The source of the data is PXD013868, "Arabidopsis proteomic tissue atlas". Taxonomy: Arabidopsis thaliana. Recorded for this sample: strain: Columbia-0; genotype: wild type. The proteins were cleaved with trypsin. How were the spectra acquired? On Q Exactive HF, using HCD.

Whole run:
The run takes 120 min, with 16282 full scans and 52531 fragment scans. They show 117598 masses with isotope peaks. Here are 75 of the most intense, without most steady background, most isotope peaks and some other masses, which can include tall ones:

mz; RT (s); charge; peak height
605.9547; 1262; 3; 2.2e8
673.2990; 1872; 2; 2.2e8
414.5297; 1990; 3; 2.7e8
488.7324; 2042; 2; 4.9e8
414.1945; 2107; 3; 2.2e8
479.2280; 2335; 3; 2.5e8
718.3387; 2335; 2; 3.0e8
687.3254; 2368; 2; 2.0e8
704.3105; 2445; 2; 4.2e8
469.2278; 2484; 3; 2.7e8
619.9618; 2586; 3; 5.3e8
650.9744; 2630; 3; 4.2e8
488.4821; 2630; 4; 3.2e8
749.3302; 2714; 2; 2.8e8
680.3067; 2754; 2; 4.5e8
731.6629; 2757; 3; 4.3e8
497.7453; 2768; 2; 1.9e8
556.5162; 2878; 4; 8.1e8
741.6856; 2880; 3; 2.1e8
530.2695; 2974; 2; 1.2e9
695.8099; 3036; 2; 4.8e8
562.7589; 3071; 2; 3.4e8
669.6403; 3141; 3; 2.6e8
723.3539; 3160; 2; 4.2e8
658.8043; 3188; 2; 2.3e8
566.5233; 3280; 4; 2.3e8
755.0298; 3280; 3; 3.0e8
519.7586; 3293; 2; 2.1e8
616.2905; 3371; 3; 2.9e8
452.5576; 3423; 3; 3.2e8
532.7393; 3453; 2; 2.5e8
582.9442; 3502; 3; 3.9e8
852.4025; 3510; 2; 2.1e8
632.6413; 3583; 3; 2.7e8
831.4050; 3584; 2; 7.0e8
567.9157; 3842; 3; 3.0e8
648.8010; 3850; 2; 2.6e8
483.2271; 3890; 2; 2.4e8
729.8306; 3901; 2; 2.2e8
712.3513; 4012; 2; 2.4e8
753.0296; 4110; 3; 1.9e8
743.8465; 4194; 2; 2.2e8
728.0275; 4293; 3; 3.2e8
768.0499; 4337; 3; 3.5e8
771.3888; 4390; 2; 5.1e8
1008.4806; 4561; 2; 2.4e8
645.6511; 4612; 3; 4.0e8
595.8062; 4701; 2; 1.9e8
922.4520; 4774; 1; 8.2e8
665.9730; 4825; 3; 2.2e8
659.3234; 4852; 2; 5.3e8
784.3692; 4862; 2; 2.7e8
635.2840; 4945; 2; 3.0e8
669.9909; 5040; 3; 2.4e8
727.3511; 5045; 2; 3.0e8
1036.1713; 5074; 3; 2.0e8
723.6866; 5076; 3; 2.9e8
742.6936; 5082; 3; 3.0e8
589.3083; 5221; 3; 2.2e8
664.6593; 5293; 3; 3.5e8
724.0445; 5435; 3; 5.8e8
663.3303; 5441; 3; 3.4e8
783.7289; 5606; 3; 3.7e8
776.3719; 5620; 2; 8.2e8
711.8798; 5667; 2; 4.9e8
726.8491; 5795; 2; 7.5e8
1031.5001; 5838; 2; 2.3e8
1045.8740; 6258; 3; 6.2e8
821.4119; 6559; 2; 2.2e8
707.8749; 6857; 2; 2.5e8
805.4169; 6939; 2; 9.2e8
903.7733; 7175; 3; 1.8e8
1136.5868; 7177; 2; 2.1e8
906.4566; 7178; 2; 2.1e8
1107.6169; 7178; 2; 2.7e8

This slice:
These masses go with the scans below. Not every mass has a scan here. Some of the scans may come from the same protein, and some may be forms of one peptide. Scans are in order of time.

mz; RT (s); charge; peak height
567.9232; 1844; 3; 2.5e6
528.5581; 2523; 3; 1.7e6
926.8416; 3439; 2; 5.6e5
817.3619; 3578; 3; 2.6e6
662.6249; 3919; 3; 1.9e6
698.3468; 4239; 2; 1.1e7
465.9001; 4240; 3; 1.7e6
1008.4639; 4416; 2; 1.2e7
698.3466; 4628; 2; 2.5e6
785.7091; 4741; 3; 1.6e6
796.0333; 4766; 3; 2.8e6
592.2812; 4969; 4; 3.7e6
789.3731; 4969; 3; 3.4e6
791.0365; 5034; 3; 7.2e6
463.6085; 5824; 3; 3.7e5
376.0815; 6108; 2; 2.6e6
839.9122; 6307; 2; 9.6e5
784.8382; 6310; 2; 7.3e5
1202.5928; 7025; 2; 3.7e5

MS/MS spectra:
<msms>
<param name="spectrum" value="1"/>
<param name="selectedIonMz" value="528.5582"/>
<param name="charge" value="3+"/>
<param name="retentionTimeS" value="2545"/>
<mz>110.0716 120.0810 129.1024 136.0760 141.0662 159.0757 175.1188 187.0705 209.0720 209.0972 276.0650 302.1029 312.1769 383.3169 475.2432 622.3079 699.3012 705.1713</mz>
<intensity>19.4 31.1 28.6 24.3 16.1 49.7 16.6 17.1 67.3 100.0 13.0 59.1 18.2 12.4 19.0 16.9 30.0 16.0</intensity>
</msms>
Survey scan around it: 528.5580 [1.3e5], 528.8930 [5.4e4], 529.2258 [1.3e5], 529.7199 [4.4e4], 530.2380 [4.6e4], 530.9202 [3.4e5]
Plausible peptides:
- EGDWYC(cam)LDPLC(cam)R	40%
Source protein: RNA-binding protein-like protein (At4g28990, F4JM55), if the peptide is right
Annotated peaks: 175.1188 y1; 699.3012 y10^2; 187.0705 b2; 302.1029 b3; 159.0757 a2; 136.0760 Y immonium

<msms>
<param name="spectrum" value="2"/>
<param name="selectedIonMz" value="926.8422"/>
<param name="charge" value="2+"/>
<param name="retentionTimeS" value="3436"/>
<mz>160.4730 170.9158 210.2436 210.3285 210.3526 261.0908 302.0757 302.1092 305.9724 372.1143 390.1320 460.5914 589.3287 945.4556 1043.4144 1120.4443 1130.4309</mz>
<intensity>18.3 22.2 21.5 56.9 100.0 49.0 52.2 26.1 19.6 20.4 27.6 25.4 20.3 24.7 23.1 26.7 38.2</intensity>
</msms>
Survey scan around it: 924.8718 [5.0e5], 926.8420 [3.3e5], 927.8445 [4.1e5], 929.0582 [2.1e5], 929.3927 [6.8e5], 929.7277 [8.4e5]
Plausible peptides:
- EMEMAMSGEDTMTDM(ox)K	50%
- EMEMAMSGEDTM(ox)TDMK	40%
Source protein: Mitochondrial metalloendopeptidase OMA1 (OMA1, Q9FLI5)
Annotated peaks (top candidate): 1043.4144 y9; 1130.4309 y10; 261.0908 b2; 390.1320 b3

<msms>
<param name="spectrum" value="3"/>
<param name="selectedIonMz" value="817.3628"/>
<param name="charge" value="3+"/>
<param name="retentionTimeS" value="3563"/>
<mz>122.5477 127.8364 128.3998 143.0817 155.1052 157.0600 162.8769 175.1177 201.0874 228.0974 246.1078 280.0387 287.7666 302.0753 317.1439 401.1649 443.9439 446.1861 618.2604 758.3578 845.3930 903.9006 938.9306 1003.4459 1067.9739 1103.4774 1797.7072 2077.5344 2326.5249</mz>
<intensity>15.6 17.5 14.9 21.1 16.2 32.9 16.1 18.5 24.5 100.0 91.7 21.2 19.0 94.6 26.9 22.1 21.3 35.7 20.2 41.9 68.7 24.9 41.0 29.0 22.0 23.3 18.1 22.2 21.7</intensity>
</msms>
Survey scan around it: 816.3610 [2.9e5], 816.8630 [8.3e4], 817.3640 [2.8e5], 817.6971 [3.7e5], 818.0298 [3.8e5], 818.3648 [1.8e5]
Plausible peptides:
- SSAAEEASQSEDLSNVSPDHFSR	90%
Source protein: Phox (PX) domain-containing protein (SNX3, F4HZJ6)
Annotated peaks: 175.1177 y1; 758.3578 y6; 845.3930 y7; 246.1078 b3; 317.1439 b4; 446.1861 b5; 157.0600 b2-H2O; 228.0974 b3-H2O; 143.0817 int. AA; 201.0874 int. AE; 401.1649 int. AAEE

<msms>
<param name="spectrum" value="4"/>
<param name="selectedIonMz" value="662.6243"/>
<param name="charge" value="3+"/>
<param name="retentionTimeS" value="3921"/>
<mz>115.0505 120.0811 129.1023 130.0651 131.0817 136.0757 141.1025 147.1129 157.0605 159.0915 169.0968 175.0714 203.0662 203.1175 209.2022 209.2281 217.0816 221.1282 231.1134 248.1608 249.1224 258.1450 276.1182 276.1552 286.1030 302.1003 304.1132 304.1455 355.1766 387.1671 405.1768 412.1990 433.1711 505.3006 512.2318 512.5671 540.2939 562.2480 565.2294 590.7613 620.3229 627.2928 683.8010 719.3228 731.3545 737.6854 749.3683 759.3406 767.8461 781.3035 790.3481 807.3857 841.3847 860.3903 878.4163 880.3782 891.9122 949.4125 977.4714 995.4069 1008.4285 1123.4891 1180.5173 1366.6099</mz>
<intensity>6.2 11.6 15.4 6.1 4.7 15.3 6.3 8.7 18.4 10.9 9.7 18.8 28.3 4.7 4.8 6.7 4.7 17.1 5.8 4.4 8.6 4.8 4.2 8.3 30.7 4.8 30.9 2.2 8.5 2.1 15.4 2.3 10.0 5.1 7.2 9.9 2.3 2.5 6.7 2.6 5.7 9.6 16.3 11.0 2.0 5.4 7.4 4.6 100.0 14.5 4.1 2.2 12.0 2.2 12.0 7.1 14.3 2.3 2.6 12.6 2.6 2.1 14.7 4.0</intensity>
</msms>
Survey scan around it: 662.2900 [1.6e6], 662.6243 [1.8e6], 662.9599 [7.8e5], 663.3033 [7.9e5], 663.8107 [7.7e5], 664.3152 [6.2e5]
Plausible peptides: no peptide assigned

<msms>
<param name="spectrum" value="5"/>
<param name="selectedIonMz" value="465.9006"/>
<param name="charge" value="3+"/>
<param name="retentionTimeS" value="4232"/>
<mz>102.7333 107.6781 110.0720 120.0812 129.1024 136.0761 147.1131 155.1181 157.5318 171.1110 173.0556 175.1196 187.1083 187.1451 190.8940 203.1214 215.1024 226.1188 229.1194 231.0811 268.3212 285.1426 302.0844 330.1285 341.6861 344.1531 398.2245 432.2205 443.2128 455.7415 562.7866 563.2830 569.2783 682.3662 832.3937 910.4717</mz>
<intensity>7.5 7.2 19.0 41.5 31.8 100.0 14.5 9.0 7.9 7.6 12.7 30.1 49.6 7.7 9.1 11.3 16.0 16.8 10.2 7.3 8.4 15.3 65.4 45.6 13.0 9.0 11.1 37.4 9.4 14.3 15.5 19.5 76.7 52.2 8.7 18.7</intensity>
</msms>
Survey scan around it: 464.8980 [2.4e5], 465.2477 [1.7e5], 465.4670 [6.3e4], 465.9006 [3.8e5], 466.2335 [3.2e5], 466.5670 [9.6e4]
Plausible peptides:
- DGVDVDLLHDAAR	99%
Source protein: Sm-like protein LSM2 (LSM2, Q1H595)
Annotated peaks: 175.1196 y1; 432.2205 y4; 569.2783 y5; 285.1426 y5^2; 682.3662 y6; 341.6861 y6^2; 398.2245 y7^2; 910.4717 y8; 455.7415 y8^2; 562.7866 y10^2; 173.0556 b2; 330.1285 int. DVD; 443.2128 int. DVDL; 110.0720 H immonium; 563.2830 y10^2 13C

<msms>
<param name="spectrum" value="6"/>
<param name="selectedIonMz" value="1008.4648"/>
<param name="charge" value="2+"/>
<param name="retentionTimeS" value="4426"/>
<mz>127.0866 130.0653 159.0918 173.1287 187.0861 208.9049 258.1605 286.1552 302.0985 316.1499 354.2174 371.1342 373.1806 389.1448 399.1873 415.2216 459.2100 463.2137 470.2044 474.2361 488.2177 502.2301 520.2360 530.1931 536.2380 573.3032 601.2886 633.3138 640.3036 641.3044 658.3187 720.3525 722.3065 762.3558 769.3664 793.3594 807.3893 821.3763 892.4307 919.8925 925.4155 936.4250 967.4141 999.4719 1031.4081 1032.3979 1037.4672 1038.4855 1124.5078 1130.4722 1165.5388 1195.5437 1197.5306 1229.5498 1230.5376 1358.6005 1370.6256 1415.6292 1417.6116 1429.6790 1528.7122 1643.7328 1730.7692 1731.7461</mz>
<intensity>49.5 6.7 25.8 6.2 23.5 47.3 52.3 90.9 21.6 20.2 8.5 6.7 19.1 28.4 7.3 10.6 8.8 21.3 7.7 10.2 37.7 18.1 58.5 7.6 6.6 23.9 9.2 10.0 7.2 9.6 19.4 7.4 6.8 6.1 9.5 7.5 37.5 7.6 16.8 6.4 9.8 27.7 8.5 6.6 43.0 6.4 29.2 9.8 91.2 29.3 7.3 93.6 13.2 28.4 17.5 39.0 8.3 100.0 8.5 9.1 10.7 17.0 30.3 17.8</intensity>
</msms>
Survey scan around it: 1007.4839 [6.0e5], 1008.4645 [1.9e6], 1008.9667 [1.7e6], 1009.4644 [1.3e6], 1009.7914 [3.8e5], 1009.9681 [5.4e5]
Plausible peptides:
- VWSDLGYASTESSLGGGSDK	99%
Source protein: Mitochondrial metalloendopeptidase OMA1 (OMA1, Q9FLI5)
Annotated peaks: 463.2137 y5; 520.2360 y6; 633.3138 y7; 720.3525 y8; 807.3893 y9; 936.4250 y10; 1037.4672 y11; 1124.5078 y12; 1195.5437 y13; 1358.6005 y14; 1415.6292 y15; 1528.7122 y16; 1643.7328 y17; 1730.7692 y18; 286.1552 b2; 373.1806 b3; 488.2177 b4; 601.2886 b5; 658.3187 b6; 821.3763 b7; 892.4307 b8; 502.2301 y6-H2O; 470.2044 b4-H2O; 640.3036 b6-H2O; 258.1605 a2; 573.3032 a5; 999.4719 p-H2O^2; 316.1499 int. SDL; 371.1342 int. WSD-H2O; 389.1448 int. WSD; 159.0918 W immonium
Another precursor seems to contribute: TDIEQSIVVSDYTQM(ox)DR, charge 2, m/z 1008.47; its peaks: 459.2100 b4; 1031.4081 y8; 1130.4722 y9; 1229.5498 y10

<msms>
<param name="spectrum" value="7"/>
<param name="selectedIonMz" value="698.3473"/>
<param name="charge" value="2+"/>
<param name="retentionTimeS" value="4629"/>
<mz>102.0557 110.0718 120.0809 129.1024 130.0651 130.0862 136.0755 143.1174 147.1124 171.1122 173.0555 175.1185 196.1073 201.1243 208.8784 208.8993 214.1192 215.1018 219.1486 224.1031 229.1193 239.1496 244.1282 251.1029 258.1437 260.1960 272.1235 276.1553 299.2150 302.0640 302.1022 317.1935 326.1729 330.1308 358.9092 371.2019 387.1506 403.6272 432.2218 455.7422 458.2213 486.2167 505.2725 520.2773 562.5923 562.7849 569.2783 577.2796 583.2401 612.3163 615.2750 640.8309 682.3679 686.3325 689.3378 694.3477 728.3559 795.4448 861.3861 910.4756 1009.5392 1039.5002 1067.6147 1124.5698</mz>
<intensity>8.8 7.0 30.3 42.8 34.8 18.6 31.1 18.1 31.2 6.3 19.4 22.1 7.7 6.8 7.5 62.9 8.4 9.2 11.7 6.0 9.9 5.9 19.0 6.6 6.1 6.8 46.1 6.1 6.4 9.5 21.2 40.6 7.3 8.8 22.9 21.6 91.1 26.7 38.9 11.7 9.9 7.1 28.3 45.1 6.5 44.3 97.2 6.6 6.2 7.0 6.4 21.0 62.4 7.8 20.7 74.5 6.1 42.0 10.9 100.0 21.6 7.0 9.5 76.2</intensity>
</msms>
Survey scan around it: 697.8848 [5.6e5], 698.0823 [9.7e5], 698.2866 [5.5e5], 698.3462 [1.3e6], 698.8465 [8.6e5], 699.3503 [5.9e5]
Same neutral mass as scan 5, at another charge, but 7 min later. Recurring here: scan 5's b2, y1, y4, y5, y6, y8, y8^2 and y10^2.
Plausible peptides:
- DGVDVDLLHDAAR	99%
Source protein: Sm-like protein LSM2 (LSM2, Q1H595)
Annotated peaks: 175.1185 y1; 317.1935 y3; 432.2218 y4; 569.2783 y5; 682.3679 y6; 795.4448 y7; 910.4756 y8; 455.7422 y8^2; 1009.5392 y9; 505.2725 y9^2; 1124.5698 y10; 562.7849 y10^2; 612.3163 y11^2; 640.8309 y12^2; 173.0555 b2; 272.1235 b3; 387.1506 b4; 486.2167 b5; 583.2401 b6-H2O; 244.1282 a3; 458.2213 a5; 689.3378 p-H2O^2; 201.1243 int. DL-CO; 215.1018 int. VD; 229.1193 int. DL; 330.1308 int. DVD; 110.0718 H immonium

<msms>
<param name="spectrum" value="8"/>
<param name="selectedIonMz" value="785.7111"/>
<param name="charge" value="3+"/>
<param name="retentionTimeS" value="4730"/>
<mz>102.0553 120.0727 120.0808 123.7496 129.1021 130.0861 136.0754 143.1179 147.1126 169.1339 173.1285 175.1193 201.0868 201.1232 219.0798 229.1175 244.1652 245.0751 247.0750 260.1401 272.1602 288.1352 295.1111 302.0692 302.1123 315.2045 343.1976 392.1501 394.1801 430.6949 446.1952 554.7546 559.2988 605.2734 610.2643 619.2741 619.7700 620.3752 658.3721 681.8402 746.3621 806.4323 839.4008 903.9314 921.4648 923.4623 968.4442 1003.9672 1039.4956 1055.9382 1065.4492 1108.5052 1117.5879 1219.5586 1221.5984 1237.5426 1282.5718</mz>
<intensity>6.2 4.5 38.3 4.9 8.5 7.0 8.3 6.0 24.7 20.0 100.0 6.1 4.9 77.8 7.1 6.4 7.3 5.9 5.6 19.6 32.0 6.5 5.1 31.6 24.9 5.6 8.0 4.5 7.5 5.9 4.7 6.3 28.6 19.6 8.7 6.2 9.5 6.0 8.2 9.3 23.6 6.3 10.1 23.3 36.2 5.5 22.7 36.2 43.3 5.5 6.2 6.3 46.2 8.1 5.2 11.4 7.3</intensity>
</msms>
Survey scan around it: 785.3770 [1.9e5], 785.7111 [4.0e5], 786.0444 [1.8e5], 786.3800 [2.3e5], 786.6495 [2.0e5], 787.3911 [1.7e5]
Plausible peptides:
- TRDEKDDEFTPVDADFNLVK picked at isotope +1	90%
Source protein: Protein ecdysoneless homolog (At5g65490, Q9LSM5)
Annotated peaks: 147.1126 y1; 620.3752 y5; 806.4323 y7; 921.4648 y8; 1117.5879 y10; 559.2988 y10^2; 430.6949 b7^2; 1237.5426 b10; 619.2741 b10^2; 129.1021 y1-H2O; 130.0861 y1-NH3; 610.2643 b10-H2O^2; 102.0553 E immonium; 120.0808 F immonium; 619.7700 b10^2 13C

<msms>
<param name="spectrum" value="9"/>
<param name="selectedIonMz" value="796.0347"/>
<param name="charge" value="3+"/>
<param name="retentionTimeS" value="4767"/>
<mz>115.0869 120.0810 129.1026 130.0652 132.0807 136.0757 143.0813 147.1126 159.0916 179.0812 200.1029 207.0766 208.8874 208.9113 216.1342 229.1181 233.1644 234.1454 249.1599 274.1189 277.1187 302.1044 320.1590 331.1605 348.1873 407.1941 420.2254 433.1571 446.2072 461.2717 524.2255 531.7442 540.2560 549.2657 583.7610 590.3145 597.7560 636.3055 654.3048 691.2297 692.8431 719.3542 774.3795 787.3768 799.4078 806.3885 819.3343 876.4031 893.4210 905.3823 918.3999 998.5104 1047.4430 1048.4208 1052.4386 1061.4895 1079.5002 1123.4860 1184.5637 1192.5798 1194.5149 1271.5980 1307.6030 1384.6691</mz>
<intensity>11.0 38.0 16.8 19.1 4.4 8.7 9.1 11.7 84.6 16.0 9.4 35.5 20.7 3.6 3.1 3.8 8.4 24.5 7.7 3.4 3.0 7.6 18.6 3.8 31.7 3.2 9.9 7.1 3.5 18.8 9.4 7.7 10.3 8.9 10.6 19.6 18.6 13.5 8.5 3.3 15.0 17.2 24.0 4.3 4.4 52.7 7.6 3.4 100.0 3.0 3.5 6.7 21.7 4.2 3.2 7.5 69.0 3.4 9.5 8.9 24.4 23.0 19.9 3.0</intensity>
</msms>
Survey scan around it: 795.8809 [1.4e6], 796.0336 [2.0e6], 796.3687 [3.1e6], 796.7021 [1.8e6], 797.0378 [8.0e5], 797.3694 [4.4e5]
Plausible peptides:
- AAGM(ox)DNDKVEFLWSSEEINSK	99%
Source protein: Tyrosine--tRNA ligase 1, cytoplasmic (At2g33840, Q8S9J2)
Annotated peaks: 147.1126 y1; 234.1454 y2; 348.1873 y3; 461.2717 y4; 590.3145 y5; 719.3542 y6; 806.3885 y7; 893.4210 y8; 1079.5002 y9; 540.2560 y9^2; 1192.5798 y10; 143.0813 b2; 200.1029 b3; 691.2297 b7; 819.3343 b8; 918.3999 b9; 1047.4430 b10; 524.2255 b10^2; 1194.5149 b11; 597.7560 b11^2; 1307.6030 b12; 654.3048 b12^2; 129.1026 y1-H2O; 216.1342 y2-H2O; 331.1605 y3-NH3; 876.4031 y8-NH3; 1061.4895 y9-H2O; 531.7442 y9-NH3^2; 115.0869 a2; 229.1181 int. VE; 274.1189 int. WS; 277.1187 int. EF; 433.1571 int. SSEE; 120.0810 F immonium; 159.0916 W immonium

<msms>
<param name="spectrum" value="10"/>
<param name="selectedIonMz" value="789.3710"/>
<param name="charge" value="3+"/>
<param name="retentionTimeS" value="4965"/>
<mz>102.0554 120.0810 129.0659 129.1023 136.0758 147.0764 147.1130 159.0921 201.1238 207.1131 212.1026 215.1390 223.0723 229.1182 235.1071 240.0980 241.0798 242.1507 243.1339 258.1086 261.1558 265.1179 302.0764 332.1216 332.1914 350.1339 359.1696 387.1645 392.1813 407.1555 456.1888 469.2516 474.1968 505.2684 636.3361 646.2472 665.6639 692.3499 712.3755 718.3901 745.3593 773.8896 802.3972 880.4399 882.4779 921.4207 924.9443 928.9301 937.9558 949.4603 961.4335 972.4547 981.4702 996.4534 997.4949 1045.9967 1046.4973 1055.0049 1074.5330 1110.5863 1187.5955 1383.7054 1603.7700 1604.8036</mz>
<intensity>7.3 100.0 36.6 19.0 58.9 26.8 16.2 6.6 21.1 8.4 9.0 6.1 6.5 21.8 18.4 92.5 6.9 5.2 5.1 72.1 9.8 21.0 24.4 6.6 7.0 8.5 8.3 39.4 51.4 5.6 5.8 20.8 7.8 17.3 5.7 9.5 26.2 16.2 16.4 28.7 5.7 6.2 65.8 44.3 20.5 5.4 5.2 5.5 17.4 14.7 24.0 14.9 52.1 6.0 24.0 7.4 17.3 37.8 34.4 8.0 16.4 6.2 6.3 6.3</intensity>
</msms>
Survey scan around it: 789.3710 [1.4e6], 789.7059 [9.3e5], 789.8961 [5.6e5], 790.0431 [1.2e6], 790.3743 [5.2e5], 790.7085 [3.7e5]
Plausible peptides:
- EQFSDGVGYSWIDGLKDHANK	99%
Source protein: Asparagine synthetase [glutamine-hydrolyzing] 2 (ASN2, Q9LV77) (or a close relative)
Annotated peaks: 147.1130 y1; 261.1558 y2; 332.1914 y3; 469.2516 y4; 712.3755 y6; 882.4779 y8; 997.4949 y9; 1110.5863 y10; 1383.7054 y12; 692.3499 y12^2; 773.8896 y13^2; 1603.7700 y14; 802.3972 y14^2; 880.4399 y16^2; 937.9558 y17^2; 981.4702 y18^2; 1055.0049 y19^2; 258.1086 b2; 129.1023 y1-H2O; 972.4547 y18-H2O^2; 1045.9967 y19-H2O^2; 1046.4973 y19-NH3^2; 240.0980 b2-H2O; 241.0798 b2-NH3; 387.1645 b3-H2O; 474.1968 b4-H2O; 646.2472 b6-H2O; 102.0554 a1; 201.1238 int. ID-CO; 207.1131 int. FS-CO; 229.1182 int. ID; 235.1071 int. FS; 332.1216 int. FSD-H2O; 350.1339 int. FSD; 407.1555 int. FSDG; 120.0810 F immonium; 136.0758 Y immonium; 159.0921 W immonium

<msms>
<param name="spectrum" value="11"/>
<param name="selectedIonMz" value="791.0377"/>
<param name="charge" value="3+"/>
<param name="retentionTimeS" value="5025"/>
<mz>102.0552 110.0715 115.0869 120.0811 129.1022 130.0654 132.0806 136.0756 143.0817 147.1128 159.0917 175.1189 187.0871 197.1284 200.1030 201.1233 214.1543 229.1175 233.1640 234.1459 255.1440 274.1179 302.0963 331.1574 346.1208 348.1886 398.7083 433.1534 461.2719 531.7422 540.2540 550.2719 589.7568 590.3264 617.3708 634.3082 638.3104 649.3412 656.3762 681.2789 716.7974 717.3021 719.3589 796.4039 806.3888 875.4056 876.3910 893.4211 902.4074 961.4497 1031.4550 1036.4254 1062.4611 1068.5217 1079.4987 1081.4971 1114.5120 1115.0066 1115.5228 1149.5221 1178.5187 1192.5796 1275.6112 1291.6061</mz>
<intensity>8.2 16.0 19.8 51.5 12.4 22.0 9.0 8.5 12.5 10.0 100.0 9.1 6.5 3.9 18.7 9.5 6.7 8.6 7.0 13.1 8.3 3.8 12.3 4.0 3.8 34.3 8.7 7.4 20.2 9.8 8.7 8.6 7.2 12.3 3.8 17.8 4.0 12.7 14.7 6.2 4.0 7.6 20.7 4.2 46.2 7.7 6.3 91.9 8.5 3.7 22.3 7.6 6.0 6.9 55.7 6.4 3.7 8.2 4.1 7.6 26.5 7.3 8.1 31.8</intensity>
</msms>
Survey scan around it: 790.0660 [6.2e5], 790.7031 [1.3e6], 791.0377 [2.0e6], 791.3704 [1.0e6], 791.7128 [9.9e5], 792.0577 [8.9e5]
Plausible peptides:
- AAGMDNDKVEFLWSSEEINSK picked at isotope +1	99%
Source protein: Tyrosine--tRNA ligase 1, cytoplasmic (At2g33840, Q8S9J2)
Annotated peaks: 147.1128 y1; 234.1459 y2; 348.1886 y3; 461.2719 y4; 719.3589 y6; 806.3888 y7; 893.4211 y8; 1079.4987 y9; 540.2540 y9^2; 1192.5796 y10; 1114.5120 y19^2; 143.0817 b2; 200.1030 b3; 902.4074 b9; 1031.4550 b10; 1178.5187 b11; 589.7568 b11^2; 1291.6061 b12; 129.1022 y1-H2O; 331.1574 y3-NH3; 875.4056 y8-H2O; 876.3910 y8-NH3; 1062.4611 y9-NH3; 531.7422 y9-NH3^2; 115.0869 a2; 201.1233 int. VE-CO; 229.1175 int. VE; 274.1179 int. WS; 433.1534 int. SSEE; 102.0552 E immonium; 120.0811 F immonium; 159.0917 W immonium; 1115.0066 y19^2 13C

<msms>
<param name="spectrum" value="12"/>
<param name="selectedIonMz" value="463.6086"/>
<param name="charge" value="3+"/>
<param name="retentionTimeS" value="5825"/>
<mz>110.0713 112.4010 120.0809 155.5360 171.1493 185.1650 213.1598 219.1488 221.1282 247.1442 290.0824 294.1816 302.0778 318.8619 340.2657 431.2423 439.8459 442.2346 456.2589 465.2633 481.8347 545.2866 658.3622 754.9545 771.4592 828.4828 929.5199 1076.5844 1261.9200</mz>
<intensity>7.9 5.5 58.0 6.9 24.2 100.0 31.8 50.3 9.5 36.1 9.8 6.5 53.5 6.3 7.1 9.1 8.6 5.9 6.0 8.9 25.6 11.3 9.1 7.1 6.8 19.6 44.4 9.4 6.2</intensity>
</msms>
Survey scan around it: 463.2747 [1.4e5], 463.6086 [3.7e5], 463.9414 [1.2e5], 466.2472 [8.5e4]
Plausible peptides:
- IVVFTGLLNHFK picked at isotope +1	99%
Source protein: Mitochondrial metalloendopeptidase OMA1 (OMA1, Q9FLI5)
Annotated peaks: 294.1816 y2; 431.2423 y3; 545.2866 y4; 658.3622 y5; 771.4592 y6; 828.4828 y7; 929.5199 y8; 465.2633 y8^2; 1076.5844 y9; 213.1598 b2; 456.2589 y8-H2O^2; 185.1650 a2; 219.1488 int. VF-CO; 247.1442 int. VF; 110.0713 H immonium; 120.0809 F immonium

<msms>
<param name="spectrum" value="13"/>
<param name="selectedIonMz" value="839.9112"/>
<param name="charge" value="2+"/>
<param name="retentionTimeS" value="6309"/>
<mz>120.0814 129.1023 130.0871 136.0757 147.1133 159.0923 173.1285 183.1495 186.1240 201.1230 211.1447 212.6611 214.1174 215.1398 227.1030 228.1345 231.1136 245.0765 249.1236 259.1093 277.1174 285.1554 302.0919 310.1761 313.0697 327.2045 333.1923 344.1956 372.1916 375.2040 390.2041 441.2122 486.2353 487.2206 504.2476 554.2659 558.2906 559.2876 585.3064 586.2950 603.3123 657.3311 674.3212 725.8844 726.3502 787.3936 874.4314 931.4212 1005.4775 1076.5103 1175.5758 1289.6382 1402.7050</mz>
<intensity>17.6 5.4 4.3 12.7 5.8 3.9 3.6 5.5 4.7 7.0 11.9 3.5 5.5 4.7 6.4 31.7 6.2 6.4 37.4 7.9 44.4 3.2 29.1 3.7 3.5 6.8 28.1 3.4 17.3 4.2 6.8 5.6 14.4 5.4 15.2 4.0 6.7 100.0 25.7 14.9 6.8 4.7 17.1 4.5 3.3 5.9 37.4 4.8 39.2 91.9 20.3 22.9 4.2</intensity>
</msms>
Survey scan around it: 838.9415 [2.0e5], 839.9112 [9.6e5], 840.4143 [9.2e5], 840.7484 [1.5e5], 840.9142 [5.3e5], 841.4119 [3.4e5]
Plausible peptides:
- EFLNVAMSIDPEWK	60%
- EFINVAMSIDPEWK	35%
Source protein: Asparagine synthetase [glutamine-hydrolyzing] 2 (ASN2, Q9LV77) (or a close relative)
Annotated peaks (top candidate): 147.1133 y1; 333.1923 y2; 559.2876 y4; 674.3212 y5; 787.3936 y6; 874.4314 y7; 1005.4775 y8; 1076.5103 y9; 1175.5758 y10; 1289.6382 y11; 1402.7050 y12; 277.1174 b2; 390.2041 b3; 504.2476 b4; 603.3123 b5; 129.1023 y1-H2O; 130.0871 y1-NH3; 259.1093 b2-H2O; 372.1916 b3-H2O; 486.2353 b4-H2O; 487.2206 b4-NH3; 585.3064 b5-H2O; 586.2950 b5-NH3; 657.3311 b6-NH3; 249.1236 a2; 173.1285 int. SI-CO; 186.1240 int. NV-CO; 201.1230 int. SI; 214.1174 int. NV; 227.1030 int. PE; 228.1345 int. LN; 285.1554 int. NVA; 327.2045 int. LNV; 375.2040 int. FLN; 120.0814 F immonium; 159.0923 W immonium

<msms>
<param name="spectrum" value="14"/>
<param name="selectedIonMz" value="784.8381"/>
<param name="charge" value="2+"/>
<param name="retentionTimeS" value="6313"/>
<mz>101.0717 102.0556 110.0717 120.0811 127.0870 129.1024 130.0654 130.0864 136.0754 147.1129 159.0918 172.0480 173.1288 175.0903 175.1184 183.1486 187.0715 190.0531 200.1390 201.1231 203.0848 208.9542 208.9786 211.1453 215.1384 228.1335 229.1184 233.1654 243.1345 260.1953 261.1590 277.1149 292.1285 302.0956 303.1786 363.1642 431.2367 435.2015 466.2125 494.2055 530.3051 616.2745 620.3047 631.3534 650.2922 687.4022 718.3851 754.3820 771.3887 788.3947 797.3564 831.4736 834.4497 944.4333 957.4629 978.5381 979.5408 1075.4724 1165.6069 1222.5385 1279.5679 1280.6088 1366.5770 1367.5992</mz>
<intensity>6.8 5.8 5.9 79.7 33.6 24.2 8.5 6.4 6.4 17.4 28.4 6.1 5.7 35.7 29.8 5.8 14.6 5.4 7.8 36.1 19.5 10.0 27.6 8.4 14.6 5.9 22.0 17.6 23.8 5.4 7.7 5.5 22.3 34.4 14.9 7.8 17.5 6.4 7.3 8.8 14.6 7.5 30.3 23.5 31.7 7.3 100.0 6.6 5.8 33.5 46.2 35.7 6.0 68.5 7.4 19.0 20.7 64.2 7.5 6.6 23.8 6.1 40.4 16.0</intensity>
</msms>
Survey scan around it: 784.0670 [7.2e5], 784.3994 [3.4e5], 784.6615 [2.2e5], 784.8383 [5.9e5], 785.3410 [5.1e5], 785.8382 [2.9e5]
Plausible peptides:
- AMSGFMFFSQMER	99%
Source protein: FACT complex subunit SSRP1 (SSRP1, Q05153)
Annotated peaks: 175.1184 y1; 435.2015 y3; 650.2922 y5; 797.3564 y6; 944.4333 y7; 1075.4724 y8; 1222.5385 y9; 1279.5679 y10; 1366.5770 y11; 203.0848 b2; 494.2055 b5; 175.0903 a2; 466.2125 a5; 292.1285 int. SGF; 363.1642 int. FSQ; 101.0717 Q immonium; 102.0556 E immonium; 120.0811 F immonium
Another precursor seems to contribute: ELVKDDAWLDGEFISTVQQR, charge 3, m/z 783.73; its peaks: 243.1345 b2; 303.1786 y2; 431.2367 y3; 530.3051 y4; 631.3534 y5; 718.3851 y6; 771.3887 b7; 831.4736 y7; 957.4629 b8; 978.5381 y8

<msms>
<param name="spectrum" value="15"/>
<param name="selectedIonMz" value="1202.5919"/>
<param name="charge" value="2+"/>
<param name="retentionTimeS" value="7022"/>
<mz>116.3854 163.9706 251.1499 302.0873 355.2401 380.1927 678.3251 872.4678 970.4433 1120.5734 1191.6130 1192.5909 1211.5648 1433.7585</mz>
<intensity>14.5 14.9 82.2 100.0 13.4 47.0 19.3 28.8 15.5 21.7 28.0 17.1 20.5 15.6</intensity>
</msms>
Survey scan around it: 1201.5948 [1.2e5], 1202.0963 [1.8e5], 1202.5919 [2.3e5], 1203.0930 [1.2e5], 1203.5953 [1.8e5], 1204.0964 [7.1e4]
Plausible peptides:
- LHESC(cam)TLQEIASLIEAETTEK picked at isotope +2	90%
Source protein: AAA-type ATPase family protein / ankyrin repeat family protein (At3g24530, Q9C5C7)
Annotated peaks: 678.3251 y6; 1120.5734 y10; 1191.6130 y11; 1433.7585 y13; 251.1499 b2; 380.1927 b3; 1211.5648 b10; 1192.5909 p-H2O^2

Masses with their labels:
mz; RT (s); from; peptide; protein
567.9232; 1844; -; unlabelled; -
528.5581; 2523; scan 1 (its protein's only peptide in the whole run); EGDWYC(cam)LDPLC(cam)R (only a guess); RNA-binding protein-like protein (F4JM55), if the peptide is right (rests on one peptide)
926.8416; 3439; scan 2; EMEMAMSGEDTMTDM(ox)K (site uncertain); OMA1
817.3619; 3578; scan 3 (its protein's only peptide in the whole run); SSAAEEASQSEDLSNVSPDHFSR; SNX3 (rests on one peptide)
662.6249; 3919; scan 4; unlabelled; -
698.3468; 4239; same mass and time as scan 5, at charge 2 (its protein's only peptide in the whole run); DGVDVDLLHDAAR; LSM2 (rests on one peptide)
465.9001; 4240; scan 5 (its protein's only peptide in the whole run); DGVDVDLLHDAAR; LSM2 (rests on one peptide)
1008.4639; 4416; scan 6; VWSDLGYASTESSLGGGSDK; OMA1
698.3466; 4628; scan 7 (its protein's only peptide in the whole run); DGVDVDLLHDAAR; LSM2 (rests on one peptide)
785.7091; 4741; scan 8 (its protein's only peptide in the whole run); TRDEKDDEFTPVDADFNLVK picked at isotope +1; At5g65490 (rests on one peptide)
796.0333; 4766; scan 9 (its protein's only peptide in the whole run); AAGM(ox)DNDKVEFLWSSEEINSK; At2g33840 (rests on one peptide)
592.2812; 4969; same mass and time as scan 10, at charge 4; EQFSDGVGYSWIDGLKDHANK; ASN2 (or a close relative)
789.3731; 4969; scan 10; EQFSDGVGYSWIDGLKDHANK; ASN2 (or a close relative)
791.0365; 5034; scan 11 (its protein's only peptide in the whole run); AAGMDNDKVEFLWSSEEINSK picked at isotope +1; At2g33840 (rests on one peptide)
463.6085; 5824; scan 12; IVVFTGLLNHFK picked at isotope +1; OMA1
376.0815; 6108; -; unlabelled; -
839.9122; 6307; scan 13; EFLNVAMSIDPEWK (I or L uncertain); ASN2 (or a close relative)
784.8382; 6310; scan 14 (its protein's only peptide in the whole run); AMSGFMFFSQMER; SSRP1 (rests on one peptide)
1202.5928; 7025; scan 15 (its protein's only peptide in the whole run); LHESC(cam)TLQEIASLIEAETTEK picked at isotope +2; AAA-type ATPase family protein / ankyrin repeat family protein (Q9C5C7) (rests on one peptide)

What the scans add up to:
- Scans 2, 6 and 12: 3 peptides of Mitochondrial metalloendopeptidase OMA1 (OMA1, Q9FLI5). These scans cover residues 237-256, 260-275 and 330-341 of its 485 residues.
- Scans 10 and 13: 2 peptides of Asparagine synthetase [glutamine-hydrolyzing] 2 (ASN2, Q9LV77). These scans cover residues 402-415 and 451-471 of its 578 residues. Each could also come from a close relative.